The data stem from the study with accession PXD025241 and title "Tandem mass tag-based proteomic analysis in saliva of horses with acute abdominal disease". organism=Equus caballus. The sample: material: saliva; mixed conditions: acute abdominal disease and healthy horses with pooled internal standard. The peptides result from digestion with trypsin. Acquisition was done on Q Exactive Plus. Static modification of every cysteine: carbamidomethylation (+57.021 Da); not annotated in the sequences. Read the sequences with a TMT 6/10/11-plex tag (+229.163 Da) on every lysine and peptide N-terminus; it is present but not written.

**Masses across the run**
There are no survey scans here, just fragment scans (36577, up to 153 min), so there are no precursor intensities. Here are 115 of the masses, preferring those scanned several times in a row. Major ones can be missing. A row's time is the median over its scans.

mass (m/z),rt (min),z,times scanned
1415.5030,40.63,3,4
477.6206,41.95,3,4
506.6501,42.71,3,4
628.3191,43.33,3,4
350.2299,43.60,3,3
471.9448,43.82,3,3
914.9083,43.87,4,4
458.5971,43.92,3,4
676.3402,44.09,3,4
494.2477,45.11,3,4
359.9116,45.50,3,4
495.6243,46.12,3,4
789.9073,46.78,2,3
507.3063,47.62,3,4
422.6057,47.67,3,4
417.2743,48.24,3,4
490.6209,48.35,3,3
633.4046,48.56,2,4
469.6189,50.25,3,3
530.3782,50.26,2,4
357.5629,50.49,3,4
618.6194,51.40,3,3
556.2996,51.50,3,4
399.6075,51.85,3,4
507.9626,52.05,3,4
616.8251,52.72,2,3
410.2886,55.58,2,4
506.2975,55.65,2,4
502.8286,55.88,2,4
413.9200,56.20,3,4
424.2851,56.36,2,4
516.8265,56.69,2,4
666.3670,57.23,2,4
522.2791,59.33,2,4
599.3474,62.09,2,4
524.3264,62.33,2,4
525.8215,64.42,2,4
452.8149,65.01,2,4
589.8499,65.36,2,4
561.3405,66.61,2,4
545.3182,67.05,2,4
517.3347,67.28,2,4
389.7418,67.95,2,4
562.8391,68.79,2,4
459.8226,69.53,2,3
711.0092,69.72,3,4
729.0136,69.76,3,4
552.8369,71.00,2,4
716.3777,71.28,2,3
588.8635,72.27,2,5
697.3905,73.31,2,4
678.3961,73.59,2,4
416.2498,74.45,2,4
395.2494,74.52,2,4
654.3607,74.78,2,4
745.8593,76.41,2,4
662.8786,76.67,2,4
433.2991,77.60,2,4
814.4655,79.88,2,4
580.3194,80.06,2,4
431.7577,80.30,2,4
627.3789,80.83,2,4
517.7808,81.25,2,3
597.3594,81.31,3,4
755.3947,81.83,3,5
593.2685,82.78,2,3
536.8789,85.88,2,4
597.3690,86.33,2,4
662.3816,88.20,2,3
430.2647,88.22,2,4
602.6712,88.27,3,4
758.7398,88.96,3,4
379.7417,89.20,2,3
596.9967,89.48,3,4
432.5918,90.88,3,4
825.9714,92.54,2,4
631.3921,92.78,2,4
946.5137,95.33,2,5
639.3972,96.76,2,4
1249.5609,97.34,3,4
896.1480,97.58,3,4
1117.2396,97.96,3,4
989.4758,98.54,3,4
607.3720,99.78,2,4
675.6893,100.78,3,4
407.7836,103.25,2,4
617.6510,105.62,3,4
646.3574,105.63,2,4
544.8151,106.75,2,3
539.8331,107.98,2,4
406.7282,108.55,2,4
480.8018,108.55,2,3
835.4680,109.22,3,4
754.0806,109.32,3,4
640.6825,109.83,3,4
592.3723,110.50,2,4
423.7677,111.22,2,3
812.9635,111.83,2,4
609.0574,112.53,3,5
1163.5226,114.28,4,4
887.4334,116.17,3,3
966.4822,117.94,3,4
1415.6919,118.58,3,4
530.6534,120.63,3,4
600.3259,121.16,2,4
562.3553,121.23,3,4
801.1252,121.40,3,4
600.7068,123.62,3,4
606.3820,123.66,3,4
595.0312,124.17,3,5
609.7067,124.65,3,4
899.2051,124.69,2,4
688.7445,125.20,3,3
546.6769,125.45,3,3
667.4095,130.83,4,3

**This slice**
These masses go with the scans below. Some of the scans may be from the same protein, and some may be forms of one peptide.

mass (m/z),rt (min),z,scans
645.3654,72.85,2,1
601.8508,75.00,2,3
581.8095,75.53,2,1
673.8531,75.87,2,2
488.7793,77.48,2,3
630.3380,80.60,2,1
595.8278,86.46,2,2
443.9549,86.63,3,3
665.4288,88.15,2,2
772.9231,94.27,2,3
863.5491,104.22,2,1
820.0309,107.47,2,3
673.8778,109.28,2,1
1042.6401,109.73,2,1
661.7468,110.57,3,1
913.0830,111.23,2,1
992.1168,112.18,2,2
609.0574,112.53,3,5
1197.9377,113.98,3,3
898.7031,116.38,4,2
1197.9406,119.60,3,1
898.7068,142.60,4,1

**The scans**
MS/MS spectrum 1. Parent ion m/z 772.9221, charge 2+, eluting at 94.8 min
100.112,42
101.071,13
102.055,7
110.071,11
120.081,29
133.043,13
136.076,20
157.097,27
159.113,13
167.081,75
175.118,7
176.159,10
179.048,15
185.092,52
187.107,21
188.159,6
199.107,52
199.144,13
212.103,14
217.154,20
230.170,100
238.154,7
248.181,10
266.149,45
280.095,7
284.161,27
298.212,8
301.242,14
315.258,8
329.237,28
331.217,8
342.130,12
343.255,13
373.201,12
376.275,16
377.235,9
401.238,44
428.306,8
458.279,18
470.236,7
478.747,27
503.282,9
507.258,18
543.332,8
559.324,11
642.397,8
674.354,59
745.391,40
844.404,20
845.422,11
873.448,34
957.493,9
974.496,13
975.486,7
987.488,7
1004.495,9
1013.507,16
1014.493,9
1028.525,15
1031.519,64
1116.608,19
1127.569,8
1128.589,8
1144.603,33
Best hit: VETDAQTGLPSVV
Certainty: confident, 99%
Competing matches: none found
Source protein: Parotid secretory protein (Q0PMN3)
Assignments: 101.071 immonium Q, 102.055 immonium E, 199.144 y2-H2O, 217.154 y2, 230.170 cleaved tag, 266.149 internal PSV-H2O, 284.161 internal PSV, 301.242 a1, 329.237 b1, 401.238 y4, 458.279 b2, 559.324 b3, 674.354 b4, 745.391 b5, 873.448 b6, 974.496 b7, 1013.507 b8-H2O, 1014.493 b8-NH3, 1031.519 b8, 1116.608 a9, 1127.569 b9-NH3, 1144.603 b9

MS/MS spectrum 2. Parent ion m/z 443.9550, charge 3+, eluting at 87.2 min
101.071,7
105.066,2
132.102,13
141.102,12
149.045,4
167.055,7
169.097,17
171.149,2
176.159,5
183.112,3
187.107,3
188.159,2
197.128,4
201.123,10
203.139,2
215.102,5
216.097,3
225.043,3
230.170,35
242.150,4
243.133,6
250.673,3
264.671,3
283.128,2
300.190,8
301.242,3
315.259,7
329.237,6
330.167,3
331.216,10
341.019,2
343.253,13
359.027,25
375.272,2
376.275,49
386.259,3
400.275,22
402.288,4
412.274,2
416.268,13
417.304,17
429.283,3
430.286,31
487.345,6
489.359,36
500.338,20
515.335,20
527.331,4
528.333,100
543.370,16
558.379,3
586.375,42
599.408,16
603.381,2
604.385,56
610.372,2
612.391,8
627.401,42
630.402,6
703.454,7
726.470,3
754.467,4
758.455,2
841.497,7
Best hit: IGQVVDLK
Certainty: confident, 99%
Competing matches: none found
Source protein: Parotid secretory protein (Q0PMN3)
Assignments: 101.071 immonium Q, 187.107 internal VD-CO, 215.102 internal VD, 230.170 cleaved tag, 315.259 a1, 343.253 b1, 376.275 y1, 400.275 b2, 489.359 y2, 500.338 a3, 528.333 b3, 586.375 y3-H2O, 599.408 a4, 604.385 y3, 610.372 b4-NH3, 627.401 b4, 703.454 y4, 726.470 b5, 841.497 b6

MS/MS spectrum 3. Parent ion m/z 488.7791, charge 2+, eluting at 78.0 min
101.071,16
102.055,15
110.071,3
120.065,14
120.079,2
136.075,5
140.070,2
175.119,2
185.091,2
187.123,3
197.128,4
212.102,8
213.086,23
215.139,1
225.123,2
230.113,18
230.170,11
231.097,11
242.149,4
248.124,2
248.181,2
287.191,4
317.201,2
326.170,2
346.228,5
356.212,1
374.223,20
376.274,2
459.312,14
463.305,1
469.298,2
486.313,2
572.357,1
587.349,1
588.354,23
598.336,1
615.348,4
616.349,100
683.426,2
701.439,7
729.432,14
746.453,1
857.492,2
Best hit: GSLELQT
Certainty: confident, 98%
Competing matches: none found
Source protein: Parotid secretory protein (Q0PMN3)
Assignments: 101.071 immonium Q, 102.055 y1-H2O, 120.065 y1, 230.113 y2-H2O, 230.170 cleaved tag, 231.097 y2-NH3, 242.149 internal LQ, 248.124 y2, 287.191 b1, 346.228 a2, 356.212 b2-H2O, 374.223 b2, 459.312 a3, 469.298 b3-H2O, 588.354 a4, 598.336 b4-H2O, 616.349 b4, 701.439 a5, 729.432 b5, 857.492 b6

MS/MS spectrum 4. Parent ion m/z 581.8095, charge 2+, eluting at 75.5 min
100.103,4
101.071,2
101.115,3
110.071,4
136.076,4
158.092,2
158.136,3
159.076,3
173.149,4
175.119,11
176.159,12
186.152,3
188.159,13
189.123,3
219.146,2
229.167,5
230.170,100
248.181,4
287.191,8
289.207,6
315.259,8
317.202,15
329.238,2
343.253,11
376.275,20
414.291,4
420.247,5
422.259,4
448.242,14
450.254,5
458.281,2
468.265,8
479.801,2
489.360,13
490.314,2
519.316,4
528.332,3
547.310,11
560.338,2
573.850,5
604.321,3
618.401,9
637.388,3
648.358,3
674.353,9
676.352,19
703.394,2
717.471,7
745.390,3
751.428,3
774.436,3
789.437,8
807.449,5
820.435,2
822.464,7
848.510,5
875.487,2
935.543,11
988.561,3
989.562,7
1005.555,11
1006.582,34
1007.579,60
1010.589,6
Relative to scan 1, this peptide measures about 382.23 Da lighter. Shared peaks include that scan's b1, b2, b4 and b5.
Best hit: VETDAQTGL
Certainty: possible, 50%
Competing matches: something unlisted, possible, 50%
Source protein: Parotid secretory protein (Q0PMN3), if the peptide is right
Assignments: 101.071 immonium Q, 189.123 y2, 230.170 cleaved tag, 329.238 b1, 458.281 b2, 674.353 b4, 745.390 b5

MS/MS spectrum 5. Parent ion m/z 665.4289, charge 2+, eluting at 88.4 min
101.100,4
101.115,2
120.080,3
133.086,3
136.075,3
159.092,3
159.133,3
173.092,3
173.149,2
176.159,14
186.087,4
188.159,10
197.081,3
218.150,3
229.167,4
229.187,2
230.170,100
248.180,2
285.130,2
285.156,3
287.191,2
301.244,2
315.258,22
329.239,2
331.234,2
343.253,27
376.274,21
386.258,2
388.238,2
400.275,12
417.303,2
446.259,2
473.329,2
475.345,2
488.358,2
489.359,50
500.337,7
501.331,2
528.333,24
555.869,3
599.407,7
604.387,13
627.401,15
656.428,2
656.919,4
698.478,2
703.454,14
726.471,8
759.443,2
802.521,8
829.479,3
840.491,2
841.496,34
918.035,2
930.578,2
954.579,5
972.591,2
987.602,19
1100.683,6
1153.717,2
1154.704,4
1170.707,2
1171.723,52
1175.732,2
The same neutral mass as scan 2, in a different charge state. Shared peaks include scan 2's b3, b4, b5, b6, y1, y2, y3 and y4.
Best hit: IGQVVDLK
Certainty: confident, 99%
Competing matches: none found
Source protein: Parotid secretory protein (Q0PMN3)
Assignments: 186.087 internal GQ, 230.170 cleaved tag, 285.156 internal GQV, 315.258 a1, 343.253 b1, 376.274 y1, 400.275 b2, 489.359 y2, 500.337 a3, 528.333 b3, 599.407 a4, 604.387 y3, 627.401 b4, 656.428 precursor-H2O(2+), 656.919 precursor-NH3(2+), 698.478 a5, 703.454 y4, 726.471 b5, 802.521 y5, 841.496 b6, 930.578 y6, 954.579 b7, 987.602 y7

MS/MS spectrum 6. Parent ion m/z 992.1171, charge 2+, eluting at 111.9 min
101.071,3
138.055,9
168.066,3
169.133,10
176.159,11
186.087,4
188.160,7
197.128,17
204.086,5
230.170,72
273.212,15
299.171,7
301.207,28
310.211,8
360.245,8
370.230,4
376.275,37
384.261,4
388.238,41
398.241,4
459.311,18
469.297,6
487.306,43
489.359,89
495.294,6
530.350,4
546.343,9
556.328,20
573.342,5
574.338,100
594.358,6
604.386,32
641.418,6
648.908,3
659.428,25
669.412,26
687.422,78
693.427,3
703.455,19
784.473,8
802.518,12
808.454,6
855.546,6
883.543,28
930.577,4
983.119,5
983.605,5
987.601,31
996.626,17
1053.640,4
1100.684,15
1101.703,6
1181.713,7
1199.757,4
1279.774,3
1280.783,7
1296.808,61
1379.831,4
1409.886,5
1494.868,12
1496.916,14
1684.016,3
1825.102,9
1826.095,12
Against scan 5, the neutral mass is about 653.38 Da heavier. Shared peaks include scan 5's y1, y2, y3, y4, y5, y6 and y7. Shifted by that mass: scan 5's b1 to 996.626 (b8 here), b2 to 1053.640 (b9 here), b3 to 1181.713 (b10 here), b4 to 1280.783 (b11 here), b5 to 1379.831 (b12 here).
Best hit: ASVSLPVIGQVVDLK
Certainty: confident, 99%
Competing matches: none found
Source protein: Parotid secretory protein (Q0PMN3)
Assignments: 101.071 immonium Q, 169.133 internal PV-CO, 186.087 internal GQ, 197.128 internal PV, 230.170 cleaved tag, 273.212 a1, 299.171 internal IGQ, 301.207 b1, 310.211 internal LPV, 360.245 a2, 370.230 b2-H2O, 376.275 y1, 388.238 b2, 398.241 internal VIGQ, 459.311 a3, 469.297 b3-H2O, 487.306 b3, 489.359 y2, 495.294 internal PVIGQ, 546.343 a4, 556.328 b4-H2O, 574.338 b4, 594.358 internal PVIGQV, 604.386 y3, 648.908 y10(2+), 659.428 a5, 669.412 b5-H2O, 687.422 b5, 703.455 y4, 784.473 b6, 802.518 y5, 855.546 a7, 883.543 b7, 930.577 y6, 983.119 precursor-H2O(2+), 983.605 precursor-NH3(2+), 987.601 y7, 996.626 b8, 1053.640 b9, 1100.684 y8, 1181.713 b10, 1199.757 y9, 1279.774 y10-NH3, 1280.783 b11, 1296.808 y10, 1379.831 b12, 1409.886 y11, 1494.868 b13, 1496.916 y12

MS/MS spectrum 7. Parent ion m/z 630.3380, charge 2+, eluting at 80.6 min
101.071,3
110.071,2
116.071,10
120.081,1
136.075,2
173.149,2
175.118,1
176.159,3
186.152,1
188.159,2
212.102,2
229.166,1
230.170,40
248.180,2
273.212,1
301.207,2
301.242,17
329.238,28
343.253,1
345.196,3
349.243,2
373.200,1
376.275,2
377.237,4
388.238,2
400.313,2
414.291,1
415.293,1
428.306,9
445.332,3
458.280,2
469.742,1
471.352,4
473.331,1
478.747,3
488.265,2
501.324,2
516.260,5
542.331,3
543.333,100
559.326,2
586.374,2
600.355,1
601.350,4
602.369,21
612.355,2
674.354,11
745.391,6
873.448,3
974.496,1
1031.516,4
Compared with scan 1, the neutral mass is about 285.17 Da lighter. The peaks in common include scan 1's b1, b2, b3, b4, b5, b6, b7 and b8. Moved by the same mass: that scan's y4 to 116.071 (y1 here).
Best hit: VETDAQTGLP
Certainty: confident, 99%
Competing matches: none found
Source protein: Parotid secretory protein (Q0PMN3)
Assignments: 101.071 immonium Q, 116.071 y1, 230.170 cleaved tag, 301.242 a1, 329.238 b1, 458.280 b2, 559.326 b3, 674.354 b4, 745.391 b5, 873.448 b6, 974.496 b7, 1031.516 b8

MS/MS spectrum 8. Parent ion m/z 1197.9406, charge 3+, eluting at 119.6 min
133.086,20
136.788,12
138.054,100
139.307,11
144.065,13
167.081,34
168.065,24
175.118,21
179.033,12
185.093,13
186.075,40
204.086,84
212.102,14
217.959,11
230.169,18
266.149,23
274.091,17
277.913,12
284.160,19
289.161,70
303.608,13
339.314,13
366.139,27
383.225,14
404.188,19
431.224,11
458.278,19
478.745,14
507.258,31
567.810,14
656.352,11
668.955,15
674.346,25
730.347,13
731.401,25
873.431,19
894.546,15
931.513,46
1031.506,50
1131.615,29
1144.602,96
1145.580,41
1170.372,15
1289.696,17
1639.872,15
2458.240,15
Compared with scan 1, the neutral mass is about 2046.97 Da heavier. Shared peaks include scan 1's b2, b4, b6, b8 and b9.
Best hit: VETDAQTGLPSVVLGECSDDSASISLTLLDNR
Certainty: probable, 90%
Competing matches: none found
Source protein: Parotid secretory protein (Q0PMN3)
Assignments: 175.118 y1, 230.169 cleaved tag, 266.149 internal PSV-H2O, 284.160 internal PSV, 289.161 y2, 383.225 internal PSVV, 404.188 y3, 458.278 b2, 656.352 b4-H2O, 674.346 b4, 731.401 y6, 873.431 b6, 931.513 y8, 1031.506 b8, 1131.615 y10, 1144.602 b9, 1289.696 y12, 1639.872 b14

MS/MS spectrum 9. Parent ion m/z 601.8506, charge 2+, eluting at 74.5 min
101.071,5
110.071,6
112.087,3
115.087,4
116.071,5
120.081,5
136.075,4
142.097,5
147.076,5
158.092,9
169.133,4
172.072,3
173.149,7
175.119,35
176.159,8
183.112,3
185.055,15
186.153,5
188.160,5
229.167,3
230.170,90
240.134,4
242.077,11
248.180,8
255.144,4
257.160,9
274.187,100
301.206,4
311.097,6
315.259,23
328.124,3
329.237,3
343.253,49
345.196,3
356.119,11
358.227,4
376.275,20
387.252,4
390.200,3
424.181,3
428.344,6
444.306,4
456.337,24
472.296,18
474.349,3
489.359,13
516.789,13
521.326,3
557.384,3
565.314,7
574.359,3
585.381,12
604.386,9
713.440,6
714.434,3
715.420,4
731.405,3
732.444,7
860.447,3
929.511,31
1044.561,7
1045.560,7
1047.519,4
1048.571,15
Best hit: LELQTDVR
Certainty: confident, 98%
Competing matches: none found
Source protein: Parotid secretory protein (Q0PMN3)
Assignments: 101.071 immonium Q, 112.087 immonium R-NH3, 158.092 y1-NH3, 175.119 y1, 230.170 cleaved tag, 257.160 y2-NH3, 274.187 y2, 315.259 a1, 343.253 b1, 444.306 a2, 472.296 b2, 557.384 a3, 585.381 b3, 713.440 b4, 731.405 y6, 860.447 y7, 929.511 b6

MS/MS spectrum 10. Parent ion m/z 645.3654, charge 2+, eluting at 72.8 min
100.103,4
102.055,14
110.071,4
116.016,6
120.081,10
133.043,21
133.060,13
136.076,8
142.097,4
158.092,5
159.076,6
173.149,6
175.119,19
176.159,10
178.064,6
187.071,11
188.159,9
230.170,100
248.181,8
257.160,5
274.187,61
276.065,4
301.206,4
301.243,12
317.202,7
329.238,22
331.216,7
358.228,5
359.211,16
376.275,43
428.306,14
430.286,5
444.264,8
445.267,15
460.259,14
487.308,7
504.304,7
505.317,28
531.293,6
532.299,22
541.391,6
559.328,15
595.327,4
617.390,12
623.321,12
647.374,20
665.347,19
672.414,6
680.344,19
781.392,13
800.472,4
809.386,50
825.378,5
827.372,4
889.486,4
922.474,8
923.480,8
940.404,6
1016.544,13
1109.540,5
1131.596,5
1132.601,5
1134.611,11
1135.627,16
Relative to scan 9, this peptide measures about 87.03 Da heavier. Shared peaks include scan 9's y1 and y2. Moved by the same mass: scan 9's b1 to 430.286 (b2 here), b2 to 559.328 (b3 here), b3 to 672.414 (b4 here), b4 to 800.472 (b5 here), b6 to 1016.544 (b7 here).
Best hit: SLELQTDVR
Certainty: confident, 99%
Competing matches: none found
Source protein: Parotid secretory protein (Q0PMN3)
Assignments: 102.055 immonium E, 158.092 y1-NH3, 175.119 y1, 230.170 cleaved tag, 257.160 y2-NH3, 274.187 y2, 317.202 b1, 430.286 b2, 559.328 b3, 672.414 b4, 800.472 b5, 1016.544 b7

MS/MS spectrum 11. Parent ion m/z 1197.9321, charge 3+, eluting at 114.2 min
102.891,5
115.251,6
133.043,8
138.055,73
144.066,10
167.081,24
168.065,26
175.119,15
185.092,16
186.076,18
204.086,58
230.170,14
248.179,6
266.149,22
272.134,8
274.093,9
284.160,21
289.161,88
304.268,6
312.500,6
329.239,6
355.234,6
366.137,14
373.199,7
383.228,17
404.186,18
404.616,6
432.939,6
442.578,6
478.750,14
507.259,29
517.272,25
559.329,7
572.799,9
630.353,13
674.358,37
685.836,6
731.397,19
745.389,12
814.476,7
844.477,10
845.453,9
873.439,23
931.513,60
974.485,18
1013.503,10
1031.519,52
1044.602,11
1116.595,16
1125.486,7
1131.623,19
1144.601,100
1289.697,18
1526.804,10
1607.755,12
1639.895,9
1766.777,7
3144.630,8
The same precursor as scan 8, but 5 min earlier. Shared peaks include that scan's b14, y1, y2, y3, y6, y8, y10 and y12.
Best hit: VETDAQTGLPSVVLGECSDDSASISLTLLDNR
Certainty: confident, 99%
Competing matches: none found
Source protein: Parotid secretory protein (Q0PMN3)
Assignments: 133.043 immonium C(cam), 167.081 internal PS-H2O, 175.119 y1, 185.092 internal PS, 230.170 cleaved tag, 266.149 internal PSV-H2O, 272.134 y2-NH3, 284.160 internal PSV, 289.161 y2, 329.239 b1, 383.228 internal PSVV, 404.186 y3, 517.272 y4, 559.329 b3, 630.353 y5, 674.358 b4, 731.397 y6, 745.389 b5, 844.477 y7, 845.453 a6, 873.439 b6, 931.513 y8, 974.485 b7, 1013.503 b8-H2O, 1031.519 b8, 1044.602 y9, 1116.595 a9, 1131.623 y10, 1144.601 b9, 1289.697 y12, 1526.804 b13, 1639.895 b14, 1766.777 y16

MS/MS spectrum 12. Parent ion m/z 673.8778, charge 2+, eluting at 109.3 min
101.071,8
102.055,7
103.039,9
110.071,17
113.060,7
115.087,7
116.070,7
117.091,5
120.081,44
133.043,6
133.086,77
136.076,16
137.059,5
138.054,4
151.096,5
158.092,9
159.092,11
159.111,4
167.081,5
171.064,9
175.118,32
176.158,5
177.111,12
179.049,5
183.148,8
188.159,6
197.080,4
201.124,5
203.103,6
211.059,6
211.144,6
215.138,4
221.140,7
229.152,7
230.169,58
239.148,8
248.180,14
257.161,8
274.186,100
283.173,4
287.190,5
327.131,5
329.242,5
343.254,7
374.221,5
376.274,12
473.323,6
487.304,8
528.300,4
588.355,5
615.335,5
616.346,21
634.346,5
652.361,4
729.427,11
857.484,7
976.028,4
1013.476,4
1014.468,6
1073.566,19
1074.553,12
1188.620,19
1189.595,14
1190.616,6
Relative to scan 10, the neutral mass is about 57.02 Da heavier. Shared peaks include that scan's y1 and y2. Shifted by that mass: scan 10's b1 to 374.221 (b2 here), b2 to 487.304 (b3 here), b3 to 616.346 (b4 here), b4 to 729.427 (b5 here), b5 to 857.484 (b6 here).
Best hit: GSLELQTDVR
Certainty: confident, 99%
Competing matches: none found
Source protein: Parotid secretory protein (Q0PMN3)
Assignments: 101.071 immonium Q, 102.055 immonium E, 158.092 y1-NH3, 175.118 y1, 230.169 cleaved tag, 257.161 y2-NH3, 274.186 y2, 287.190 b1, 374.221 b2, 487.304 b3, 588.355 a4, 616.346 b4, 729.427 b5, 857.484 b6, 1073.566 b8

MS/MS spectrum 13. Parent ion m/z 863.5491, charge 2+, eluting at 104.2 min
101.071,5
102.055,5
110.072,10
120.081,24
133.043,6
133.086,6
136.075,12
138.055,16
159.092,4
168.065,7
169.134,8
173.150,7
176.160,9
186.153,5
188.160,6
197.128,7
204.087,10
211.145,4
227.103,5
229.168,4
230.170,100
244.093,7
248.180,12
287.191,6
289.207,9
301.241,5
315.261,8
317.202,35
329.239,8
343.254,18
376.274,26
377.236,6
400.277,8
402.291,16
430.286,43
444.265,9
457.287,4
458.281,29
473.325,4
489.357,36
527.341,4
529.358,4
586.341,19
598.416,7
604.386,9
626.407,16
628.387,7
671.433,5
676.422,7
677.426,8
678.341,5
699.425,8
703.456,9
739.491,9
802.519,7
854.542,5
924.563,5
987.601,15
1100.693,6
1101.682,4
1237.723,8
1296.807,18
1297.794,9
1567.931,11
Compared with scan 6, the neutral mass is about 257.14 Da lighter. Shared peaks include scan 6's y1, y2, y3, y4, y5, y7, y8 and y10. Moved by the same mass: scan 6's b4 to 317.202 (b1 here), b5 to 430.286 (b2 here), b6 to 527.341 (b3 here), b7 to 626.407 (b4 here), b8 to 739.491 (b5 here).
Best hit: SLPVIGQVVDLK
Certainty: confident, 99%
Competing matches: none found
Source protein: Parotid secretory protein (Q0PMN3)
Assignments: 101.071 immonium Q, 230.170 cleaved tag, 289.207 a1, 317.202 b1, 376.274 y1, 402.291 a2, 430.286 b2, 457.287 y6-NH3(2+), 489.357 y2, 527.341 b3, 598.416 a4, 604.386 y3, 626.407 b4, 703.456 y4, 739.491 b5, 802.519 y5, 854.542 precursor-H2O(2+), 924.563 b7, 987.601 y7, 1100.693 y8, 1237.723 b10, 1296.807 y10

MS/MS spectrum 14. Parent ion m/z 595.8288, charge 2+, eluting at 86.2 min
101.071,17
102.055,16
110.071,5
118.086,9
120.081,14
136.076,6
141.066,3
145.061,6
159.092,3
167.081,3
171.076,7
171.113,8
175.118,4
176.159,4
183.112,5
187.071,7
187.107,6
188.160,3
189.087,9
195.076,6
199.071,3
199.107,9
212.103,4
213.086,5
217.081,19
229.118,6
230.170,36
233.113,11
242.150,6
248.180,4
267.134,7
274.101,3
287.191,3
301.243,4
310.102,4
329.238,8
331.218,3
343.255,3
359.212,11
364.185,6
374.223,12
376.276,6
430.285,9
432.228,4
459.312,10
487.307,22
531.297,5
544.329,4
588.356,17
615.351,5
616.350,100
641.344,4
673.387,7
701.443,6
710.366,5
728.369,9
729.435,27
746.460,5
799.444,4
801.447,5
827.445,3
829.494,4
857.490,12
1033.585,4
Relative to scan 12, this peptide measures about 156.10 Da lighter. Shared peaks include scan 12's b1, b2, b3, b4, b5 and b6. Shifted by that mass: that scan's y2 to 118.086 (y1 here).
Best hit: GSLELQTDV
Certainty: confident, 99%
Competing matches: none found
Source protein: Parotid secretory protein (Q0PMN3)
Assignments: 101.071 immonium Q, 102.055 immonium E, 118.086 y1, 230.170 cleaved tag, 233.113 y2, 287.191 b1, 374.223 b2, 459.312 a3, 487.307 b3, 588.356 a4, 616.350 b4, 701.443 a5, 729.435 b5, 829.494 a6, 857.490 b6

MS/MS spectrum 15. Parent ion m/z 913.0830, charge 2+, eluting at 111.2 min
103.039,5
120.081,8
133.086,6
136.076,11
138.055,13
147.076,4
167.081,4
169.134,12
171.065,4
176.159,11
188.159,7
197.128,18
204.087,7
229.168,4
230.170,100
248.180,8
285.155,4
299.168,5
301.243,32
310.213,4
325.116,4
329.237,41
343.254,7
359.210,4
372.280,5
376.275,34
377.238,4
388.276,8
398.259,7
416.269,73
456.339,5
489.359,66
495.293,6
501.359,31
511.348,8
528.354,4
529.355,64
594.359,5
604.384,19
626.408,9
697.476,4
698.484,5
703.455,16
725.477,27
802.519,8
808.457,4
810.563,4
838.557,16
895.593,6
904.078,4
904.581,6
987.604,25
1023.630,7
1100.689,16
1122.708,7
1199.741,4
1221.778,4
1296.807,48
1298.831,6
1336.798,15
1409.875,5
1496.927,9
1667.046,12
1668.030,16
Compared with scan 13, this peptide measures about 99.07 Da heavier. Recurring here: that scan's y1, y2, y3, y4, y5, y7, y8 and y10. Shifted by that mass: scan 13's b1 to 416.269 (b2 here), b2 to 529.355 (b3 here), b3 to 626.408 (b4 here), b4 to 725.477 (b5 here), b5 to 838.557 (b6 here).
Best hit: VSLPVIGQVVDLK
Certainty: confident, 99%
Competing matches: none found
Source protein: Parotid secretory protein (Q0PMN3)
Assignments: 169.134 internal PV-CO, 197.128 internal PV, 230.170 cleaved tag, 285.155 internal GQV, 299.168 internal IGQ, 301.243 a1, 310.213 internal LPV, 329.237 b1, 376.275 y1, 388.276 a2, 398.259 b2-H2O, 416.269 b2, 489.359 y2, 495.293 internal PVIGQ, 501.359 a3, 511.348 b3-H2O, 529.355 b3, 594.359 internal PVIGQV, 604.384 y3, 626.408 b4, 697.476 a5, 703.455 y4, 725.477 b5, 802.519 y5, 810.563 a6, 838.557 b6, 895.593 b7, 904.078 precursor-H2O(2+), 904.581 precursor-NH3(2+), 987.604 y7, 1023.630 b8, 1100.689 y8, 1122.708 b9, 1199.741 y9, 1221.778 b10, 1296.807 y10, 1336.798 b11, 1409.875 y11, 1496.927 y12

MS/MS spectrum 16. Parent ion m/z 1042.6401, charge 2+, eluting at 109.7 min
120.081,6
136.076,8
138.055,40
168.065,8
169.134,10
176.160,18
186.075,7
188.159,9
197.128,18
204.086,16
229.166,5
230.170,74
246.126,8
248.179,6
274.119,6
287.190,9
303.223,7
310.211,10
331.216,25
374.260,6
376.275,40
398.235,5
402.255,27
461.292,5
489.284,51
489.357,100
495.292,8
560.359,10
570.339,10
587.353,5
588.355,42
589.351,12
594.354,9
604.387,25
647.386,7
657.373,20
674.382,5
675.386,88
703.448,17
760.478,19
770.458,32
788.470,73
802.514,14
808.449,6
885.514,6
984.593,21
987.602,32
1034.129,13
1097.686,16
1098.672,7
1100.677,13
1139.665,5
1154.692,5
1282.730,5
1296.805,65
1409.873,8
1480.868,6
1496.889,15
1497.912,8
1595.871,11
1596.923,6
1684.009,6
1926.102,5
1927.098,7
Compared with scan 6, this peptide measures about 101.05 Da heavier. Shared peaks include that scan's y2, y3, y4, y5, y7, y8, y10 and y11. Shifted by that mass: that scan's b1 to 402.255 (b2 here), b2 to 489.284 (b3 here), b3 to 588.355 (b4 here), b4 to 675.386 (b5 here), b5 to 788.470 (b6 here).
Best hit: TASVSLPVIGQVVDLK
Certainty: confident, 99%
Competing matches: none found
Source protein: Parotid secretory protein (Q0PMN3)
Assignments: 169.134 internal PV-CO, 197.128 internal PV, 230.170 cleaved tag, 303.223 a1, 310.211 internal LPV, 331.216 b1, 374.260 a2, 376.275 y1, 398.235 internal VIGQ, 402.255 b2, 461.292 a3, 489.284 b3, 489.357 y2, 495.292 internal PVIGQ, 560.359 a4, 570.339 b4-H2O, 587.353 y3-NH3, 588.355 b4, 604.387 y3, 647.386 a5, 657.373 b5-H2O, 675.386 b5, 703.448 y4, 760.478 a6, 770.458 b6-H2O, 788.470 b6, 802.514 y5, 885.514 b7, 984.593 b8, 987.602 y7, 1034.129 precursor-NH3(2+), 1097.686 b9, 1100.677 y8, 1154.692 b10, 1296.805 y10, 1409.873 y11, 1480.868 b13

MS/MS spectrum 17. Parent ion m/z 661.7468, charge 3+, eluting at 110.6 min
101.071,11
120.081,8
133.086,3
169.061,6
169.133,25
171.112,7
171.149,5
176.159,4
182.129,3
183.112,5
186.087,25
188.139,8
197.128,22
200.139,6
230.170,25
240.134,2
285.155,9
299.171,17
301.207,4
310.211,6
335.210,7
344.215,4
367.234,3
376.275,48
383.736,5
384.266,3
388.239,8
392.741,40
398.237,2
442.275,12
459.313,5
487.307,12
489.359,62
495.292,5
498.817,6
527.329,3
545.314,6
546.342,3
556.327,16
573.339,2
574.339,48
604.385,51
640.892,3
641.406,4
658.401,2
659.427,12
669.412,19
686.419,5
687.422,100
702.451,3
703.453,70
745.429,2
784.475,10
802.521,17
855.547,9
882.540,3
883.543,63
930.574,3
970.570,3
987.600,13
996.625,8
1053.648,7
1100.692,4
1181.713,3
The same neutral mass as scan 6, in a different charge state. Shared peaks include scan 6's y1, y2, y3, y4, y5, y6, y7 and y8.
Best hit: ASVSLPVIGQVVDLK
Certainty: confident, 99%
Competing matches: none found
Source protein: Parotid secretory protein (Q0PMN3)
Assignments: 101.071 immonium Q, 169.133 internal PV-CO, 171.112 internal IG, 186.087 internal GQ, 197.128 internal PV, 230.170 cleaved tag, 285.155 internal GQV, 299.171 internal IGQ, 301.207 b1, 310.211 internal LPV, 367.234 internal PVIG, 376.275 y1, 388.239 b2, 398.237 internal VIGQ, 459.313 a3, 487.307 b3, 489.359 y2, 495.292 internal PVIGQ, 546.342 a4, 556.327 b4-H2O, 574.339 b4, 604.385 y3, 659.427 a5, 669.412 b5-H2O, 687.422 b5, 703.453 y4, 784.475 b6, 802.521 y5, 855.547 a7, 883.543 b7, 930.574 y6, 970.570 y7-NH3, 987.600 y7, 996.625 b8, 1053.648 b9, 1100.692 y8, 1181.713 b10

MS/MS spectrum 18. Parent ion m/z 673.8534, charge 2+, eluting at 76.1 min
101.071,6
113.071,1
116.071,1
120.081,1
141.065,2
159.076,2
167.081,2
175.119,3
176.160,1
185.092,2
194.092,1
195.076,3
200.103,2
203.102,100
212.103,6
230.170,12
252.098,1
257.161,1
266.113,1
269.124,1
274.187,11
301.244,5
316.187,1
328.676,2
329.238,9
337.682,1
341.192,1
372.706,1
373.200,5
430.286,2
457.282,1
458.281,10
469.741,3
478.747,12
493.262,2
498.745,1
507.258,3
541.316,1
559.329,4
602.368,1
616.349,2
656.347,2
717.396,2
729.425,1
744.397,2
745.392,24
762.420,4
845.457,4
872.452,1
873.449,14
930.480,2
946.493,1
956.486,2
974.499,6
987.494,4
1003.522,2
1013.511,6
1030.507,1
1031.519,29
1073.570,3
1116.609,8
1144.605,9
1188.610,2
Compared with scan 7, this peptide measures about 87.03 Da heavier. Shared peaks include scan 7's b1, b2, b3, b5, b6, b7 and b8. Shifted by that mass: that scan's y1 to 203.102 (y2 here).
Best hit: VETDAQTGLPS
Certainty: confident, 99%
Competing matches: none found
Source protein: Parotid secretory protein (Q0PMN3)
Assignments: 101.071 immonium Q, 141.065 internal TG-H2O, 159.076 internal TG, 185.092 y2-H2O, 200.103 internal AQ, 203.102 y2, 230.170 cleaved tag, 301.244 a1, 316.187 y3, 329.238 b1, 430.286 a2, 458.281 b2, 541.316 b3-H2O, 559.329 b3, 656.347 b4-H2O, 717.396 a5, 745.392 b5, 845.457 a6, 873.449 b6, 956.486 b7-H2O, 974.499 b7, 1003.522 a8, 1013.511 b8-H2O, 1031.519 b8, 1116.609 a9, 1144.605 b9

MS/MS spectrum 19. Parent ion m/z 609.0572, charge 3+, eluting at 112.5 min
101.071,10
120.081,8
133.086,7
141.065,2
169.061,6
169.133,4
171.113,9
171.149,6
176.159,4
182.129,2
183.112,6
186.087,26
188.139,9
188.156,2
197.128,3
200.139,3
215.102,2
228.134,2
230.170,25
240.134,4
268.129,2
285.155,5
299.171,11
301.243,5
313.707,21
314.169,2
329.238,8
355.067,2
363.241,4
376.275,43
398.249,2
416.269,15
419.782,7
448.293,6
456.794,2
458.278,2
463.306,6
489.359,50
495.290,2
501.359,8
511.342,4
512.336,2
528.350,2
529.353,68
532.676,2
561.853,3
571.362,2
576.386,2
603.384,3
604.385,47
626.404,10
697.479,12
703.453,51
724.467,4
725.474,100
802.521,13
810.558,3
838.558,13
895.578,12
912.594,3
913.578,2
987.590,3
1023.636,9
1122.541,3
Same neutral mass as scan 15, at another charge. Recurring here: that scan's b6, b7, b8, y1, y2, y3, y4 and y5.
Best hit: VSLPVIGQVVDLK
Certainty: confident, 99%
Competing matches: none found
Source protein: Parotid secretory protein (Q0PMN3)
Assignments: 101.071 immonium Q, 169.133 internal PV-CO, 171.113 internal IG, 186.087 internal GQ, 197.128 internal PV, 200.139 internal QV-CO, 215.102 internal VD, 228.134 internal QV, 230.170 cleaved tag, 285.155 internal GQV, 299.171 internal IGQ, 301.243 a1, 314.169 internal VVD, 329.238 b1, 376.275 y1, 416.269 b2, 489.359 y2, 495.290 internal PVIGQ, 501.359 a3, 511.342 b3-H2O, 529.353 b3, 603.384 precursor-NH3(3+), 604.385 y3, 626.404 b4, 697.479 a5, 703.453 y4, 725.474 b5, 802.521 y5, 810.558 a6, 838.558 b6, 895.578 b7, 1023.636 b8

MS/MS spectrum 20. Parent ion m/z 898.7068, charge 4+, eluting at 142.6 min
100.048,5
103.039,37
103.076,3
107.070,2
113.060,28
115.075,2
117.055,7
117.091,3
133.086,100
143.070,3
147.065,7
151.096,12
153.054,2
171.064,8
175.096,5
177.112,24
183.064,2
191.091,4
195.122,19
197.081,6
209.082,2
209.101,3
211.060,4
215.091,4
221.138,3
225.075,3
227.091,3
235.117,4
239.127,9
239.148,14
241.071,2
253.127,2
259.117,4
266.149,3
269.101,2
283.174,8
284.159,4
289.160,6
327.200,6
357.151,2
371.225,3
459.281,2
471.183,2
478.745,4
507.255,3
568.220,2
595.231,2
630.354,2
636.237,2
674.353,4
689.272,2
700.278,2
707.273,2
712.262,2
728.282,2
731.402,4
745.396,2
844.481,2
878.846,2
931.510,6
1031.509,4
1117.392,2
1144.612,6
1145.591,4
The same neutral mass as scan 8, at another charge, but 23 min later. Recurring here: that scan's b4, b8, b9, y2, y6 and y8.
Best hit: VETDAQTGLPSVVLGECSDDSASISLTLLDNR
Certainty: probable, 90%
Competing matches: none found
Source protein: Parotid secretory protein (Q0PMN3)
Assignments: 289.160 y2, 630.354 y5, 674.353 b4, 731.402 y6, 745.396 b5, 844.481 y7, 931.510 y8, 1031.509 b8, 1144.612 b9

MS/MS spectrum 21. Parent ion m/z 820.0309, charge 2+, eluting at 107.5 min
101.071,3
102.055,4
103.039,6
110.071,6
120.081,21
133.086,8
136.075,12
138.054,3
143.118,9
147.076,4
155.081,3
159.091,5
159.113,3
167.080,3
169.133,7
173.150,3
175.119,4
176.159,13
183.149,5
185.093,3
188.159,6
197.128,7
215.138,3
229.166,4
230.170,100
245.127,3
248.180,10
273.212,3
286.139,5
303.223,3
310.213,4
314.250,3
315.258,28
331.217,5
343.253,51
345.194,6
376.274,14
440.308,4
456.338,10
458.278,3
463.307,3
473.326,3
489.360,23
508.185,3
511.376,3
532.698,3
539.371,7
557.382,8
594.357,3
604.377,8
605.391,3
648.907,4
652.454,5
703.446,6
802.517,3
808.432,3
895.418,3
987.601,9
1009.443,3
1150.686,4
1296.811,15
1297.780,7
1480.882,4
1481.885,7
Relative to scan 13, the neutral mass is about 87.04 Da lighter. Shared peaks include that scan's y1, y2, y3, y4, y5, y7 and y10. Shifted by that mass: scan 13's b2 to 343.253 (b1 here), b3 to 440.308 (b2 here), b4 to 539.371 (b3 here), b5 to 652.454 (b4 here), b10 to 1150.686 (b9 here).
Best hit: LPVIGQVVDLK
Certainty: confident, 99%
Competing matches: none found
Source protein: Parotid secretory protein (Q0PMN3)
Assignments: 101.071 immonium Q, 230.170 cleaved tag, 310.213 internal PVI, 315.258 a1, 343.253 b1, 376.274 y1, 440.308 b2, 489.360 y2, 511.376 a3, 539.371 b3, 594.357 internal PVIGQV, 604.377 y3, 648.907 y10(2+), 652.454 b4, 703.446 y4, 802.517 y5, 987.601 y7, 1150.686 b9, 1296.811 y10

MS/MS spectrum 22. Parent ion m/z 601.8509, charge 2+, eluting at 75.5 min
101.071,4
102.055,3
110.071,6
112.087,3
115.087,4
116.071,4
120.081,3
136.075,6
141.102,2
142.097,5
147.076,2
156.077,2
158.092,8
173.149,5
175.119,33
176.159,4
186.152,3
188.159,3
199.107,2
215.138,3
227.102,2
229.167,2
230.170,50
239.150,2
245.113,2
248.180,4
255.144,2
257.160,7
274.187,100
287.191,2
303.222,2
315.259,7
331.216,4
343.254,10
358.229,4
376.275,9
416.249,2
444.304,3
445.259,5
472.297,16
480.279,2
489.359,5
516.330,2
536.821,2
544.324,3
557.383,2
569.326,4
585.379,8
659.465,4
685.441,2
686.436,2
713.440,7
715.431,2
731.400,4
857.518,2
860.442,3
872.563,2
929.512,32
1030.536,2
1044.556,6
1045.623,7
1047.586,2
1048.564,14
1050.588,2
The same precursor as scan 9. Shared peaks include scan 9's b2, b3, b4, b6, y1, y2, y6 and y7.
Best hit: LELQTDVR
Certainty: confident, 98%
Competing matches: none found
Source protein: Parotid secretory protein (Q0PMN3)
Assignments: 101.071 immonium Q, 102.055 immonium E, 112.087 immonium R-NH3, 158.092 y1-NH3, 175.119 y1, 230.170 cleaved tag, 257.160 y2-NH3, 274.187 y2, 315.259 a1, 343.254 b1, 444.304 a2, 472.297 b2, 557.383 a3, 585.379 b3, 685.441 a4, 713.440 b4, 731.400 y6, 860.442 y7, 929.512 b6

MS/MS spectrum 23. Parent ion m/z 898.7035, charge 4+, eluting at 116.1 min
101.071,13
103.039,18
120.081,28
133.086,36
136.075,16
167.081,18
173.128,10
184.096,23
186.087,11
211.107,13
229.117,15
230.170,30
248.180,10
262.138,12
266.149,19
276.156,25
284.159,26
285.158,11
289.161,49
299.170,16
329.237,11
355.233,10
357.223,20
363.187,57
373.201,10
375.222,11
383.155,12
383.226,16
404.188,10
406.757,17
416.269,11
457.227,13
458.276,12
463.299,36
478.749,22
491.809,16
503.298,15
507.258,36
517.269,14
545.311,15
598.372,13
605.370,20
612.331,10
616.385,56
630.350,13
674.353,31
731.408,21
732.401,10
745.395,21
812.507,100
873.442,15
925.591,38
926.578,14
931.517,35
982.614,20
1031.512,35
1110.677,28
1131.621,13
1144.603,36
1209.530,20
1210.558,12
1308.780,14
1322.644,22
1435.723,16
The same neutral mass as scan 11, in a different charge state, but 2 min later. Recurring here: scan 11's b9, y2, y3, y4, y5, y6, y8 and y10.
Best hit: VETDAQTGLPSVVLGECSDDSASISLTLLDNR
Certainty: probable, 90%
Competing matches: none found
Source protein: Parotid secretory protein (Q0PMN3)
Assignments: 101.071 immonium Q, 230.170 cleaved tag, 266.149 internal PSV-H2O, 284.159 internal PSV, 289.161 y2, 329.237 b1, 383.226 internal PSVV, 404.188 y3, 458.276 b2, 517.269 y4, 630.350 y5, 674.353 b4, 731.408 y6, 745.395 b5, 873.442 b6, 931.517 y8, 1031.512 b8, 1131.621 y10, 1144.603 b9

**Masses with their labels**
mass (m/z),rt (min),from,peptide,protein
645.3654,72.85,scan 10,SLELQTDVR,Parotid secretory protein (Q0PMN3)
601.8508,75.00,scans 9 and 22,LELQTDVR,Parotid secretory protein (Q0PMN3)
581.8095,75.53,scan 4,VETDAQTGL (uncertain),"Parotid secretory protein (Q0PMN3), if the peptide is right"
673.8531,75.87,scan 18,VETDAQTGLPS,Parotid secretory protein (Q0PMN3)
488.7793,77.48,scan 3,GSLELQT,Parotid secretory protein (Q0PMN3)
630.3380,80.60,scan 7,VETDAQTGLP,Parotid secretory protein (Q0PMN3)
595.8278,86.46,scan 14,GSLELQTDV,Parotid secretory protein (Q0PMN3)
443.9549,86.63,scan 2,IGQVVDLK,Parotid secretory protein (Q0PMN3)
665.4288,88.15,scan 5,IGQVVDLK,Parotid secretory protein (Q0PMN3)
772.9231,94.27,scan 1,VETDAQTGLPSVV,Parotid secretory protein (Q0PMN3)
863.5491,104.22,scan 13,SLPVIGQVVDLK,Parotid secretory protein (Q0PMN3)
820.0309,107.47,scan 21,LPVIGQVVDLK,Parotid secretory protein (Q0PMN3)
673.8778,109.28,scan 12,GSLELQTDVR,Parotid secretory protein (Q0PMN3)
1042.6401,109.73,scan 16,TASVSLPVIGQVVDLK,Parotid secretory protein (Q0PMN3)
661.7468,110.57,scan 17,ASVSLPVIGQVVDLK,Parotid secretory protein (Q0PMN3)
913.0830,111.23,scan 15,VSLPVIGQVVDLK,Parotid secretory protein (Q0PMN3)
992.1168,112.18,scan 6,ASVSLPVIGQVVDLK,Parotid secretory protein (Q0PMN3)
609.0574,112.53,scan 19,VSLPVIGQVVDLK,Parotid secretory protein (Q0PMN3)
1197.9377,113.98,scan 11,VETDAQTGLPSVVLGECSDDSASISLTLLDNR,Parotid secretory protein (Q0PMN3)
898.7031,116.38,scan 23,VETDAQTGLPSVVLGECSDDSASISLTLLDNR,Parotid secretory protein (Q0PMN3)
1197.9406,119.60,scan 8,VETDAQTGLPSVVLGECSDDSASISLTLLDNR,Parotid secretory protein (Q0PMN3)
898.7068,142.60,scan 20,VETDAQTGLPSVVLGECSDDSASISLTLLDNR,Parotid secretory protein (Q0PMN3)

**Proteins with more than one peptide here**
- Scans 1, 2, 3, 5, 6, 7, 8, 9, 10, 11, 12, 13, 14, 15, 16, 17, 18, 19, 20, 21, 22 and 23: 15 peptides of Parotid secretory protein (Q0PMN3). These scans cover residues 132-189 of its 249 residues. Scan 4 may belong here too.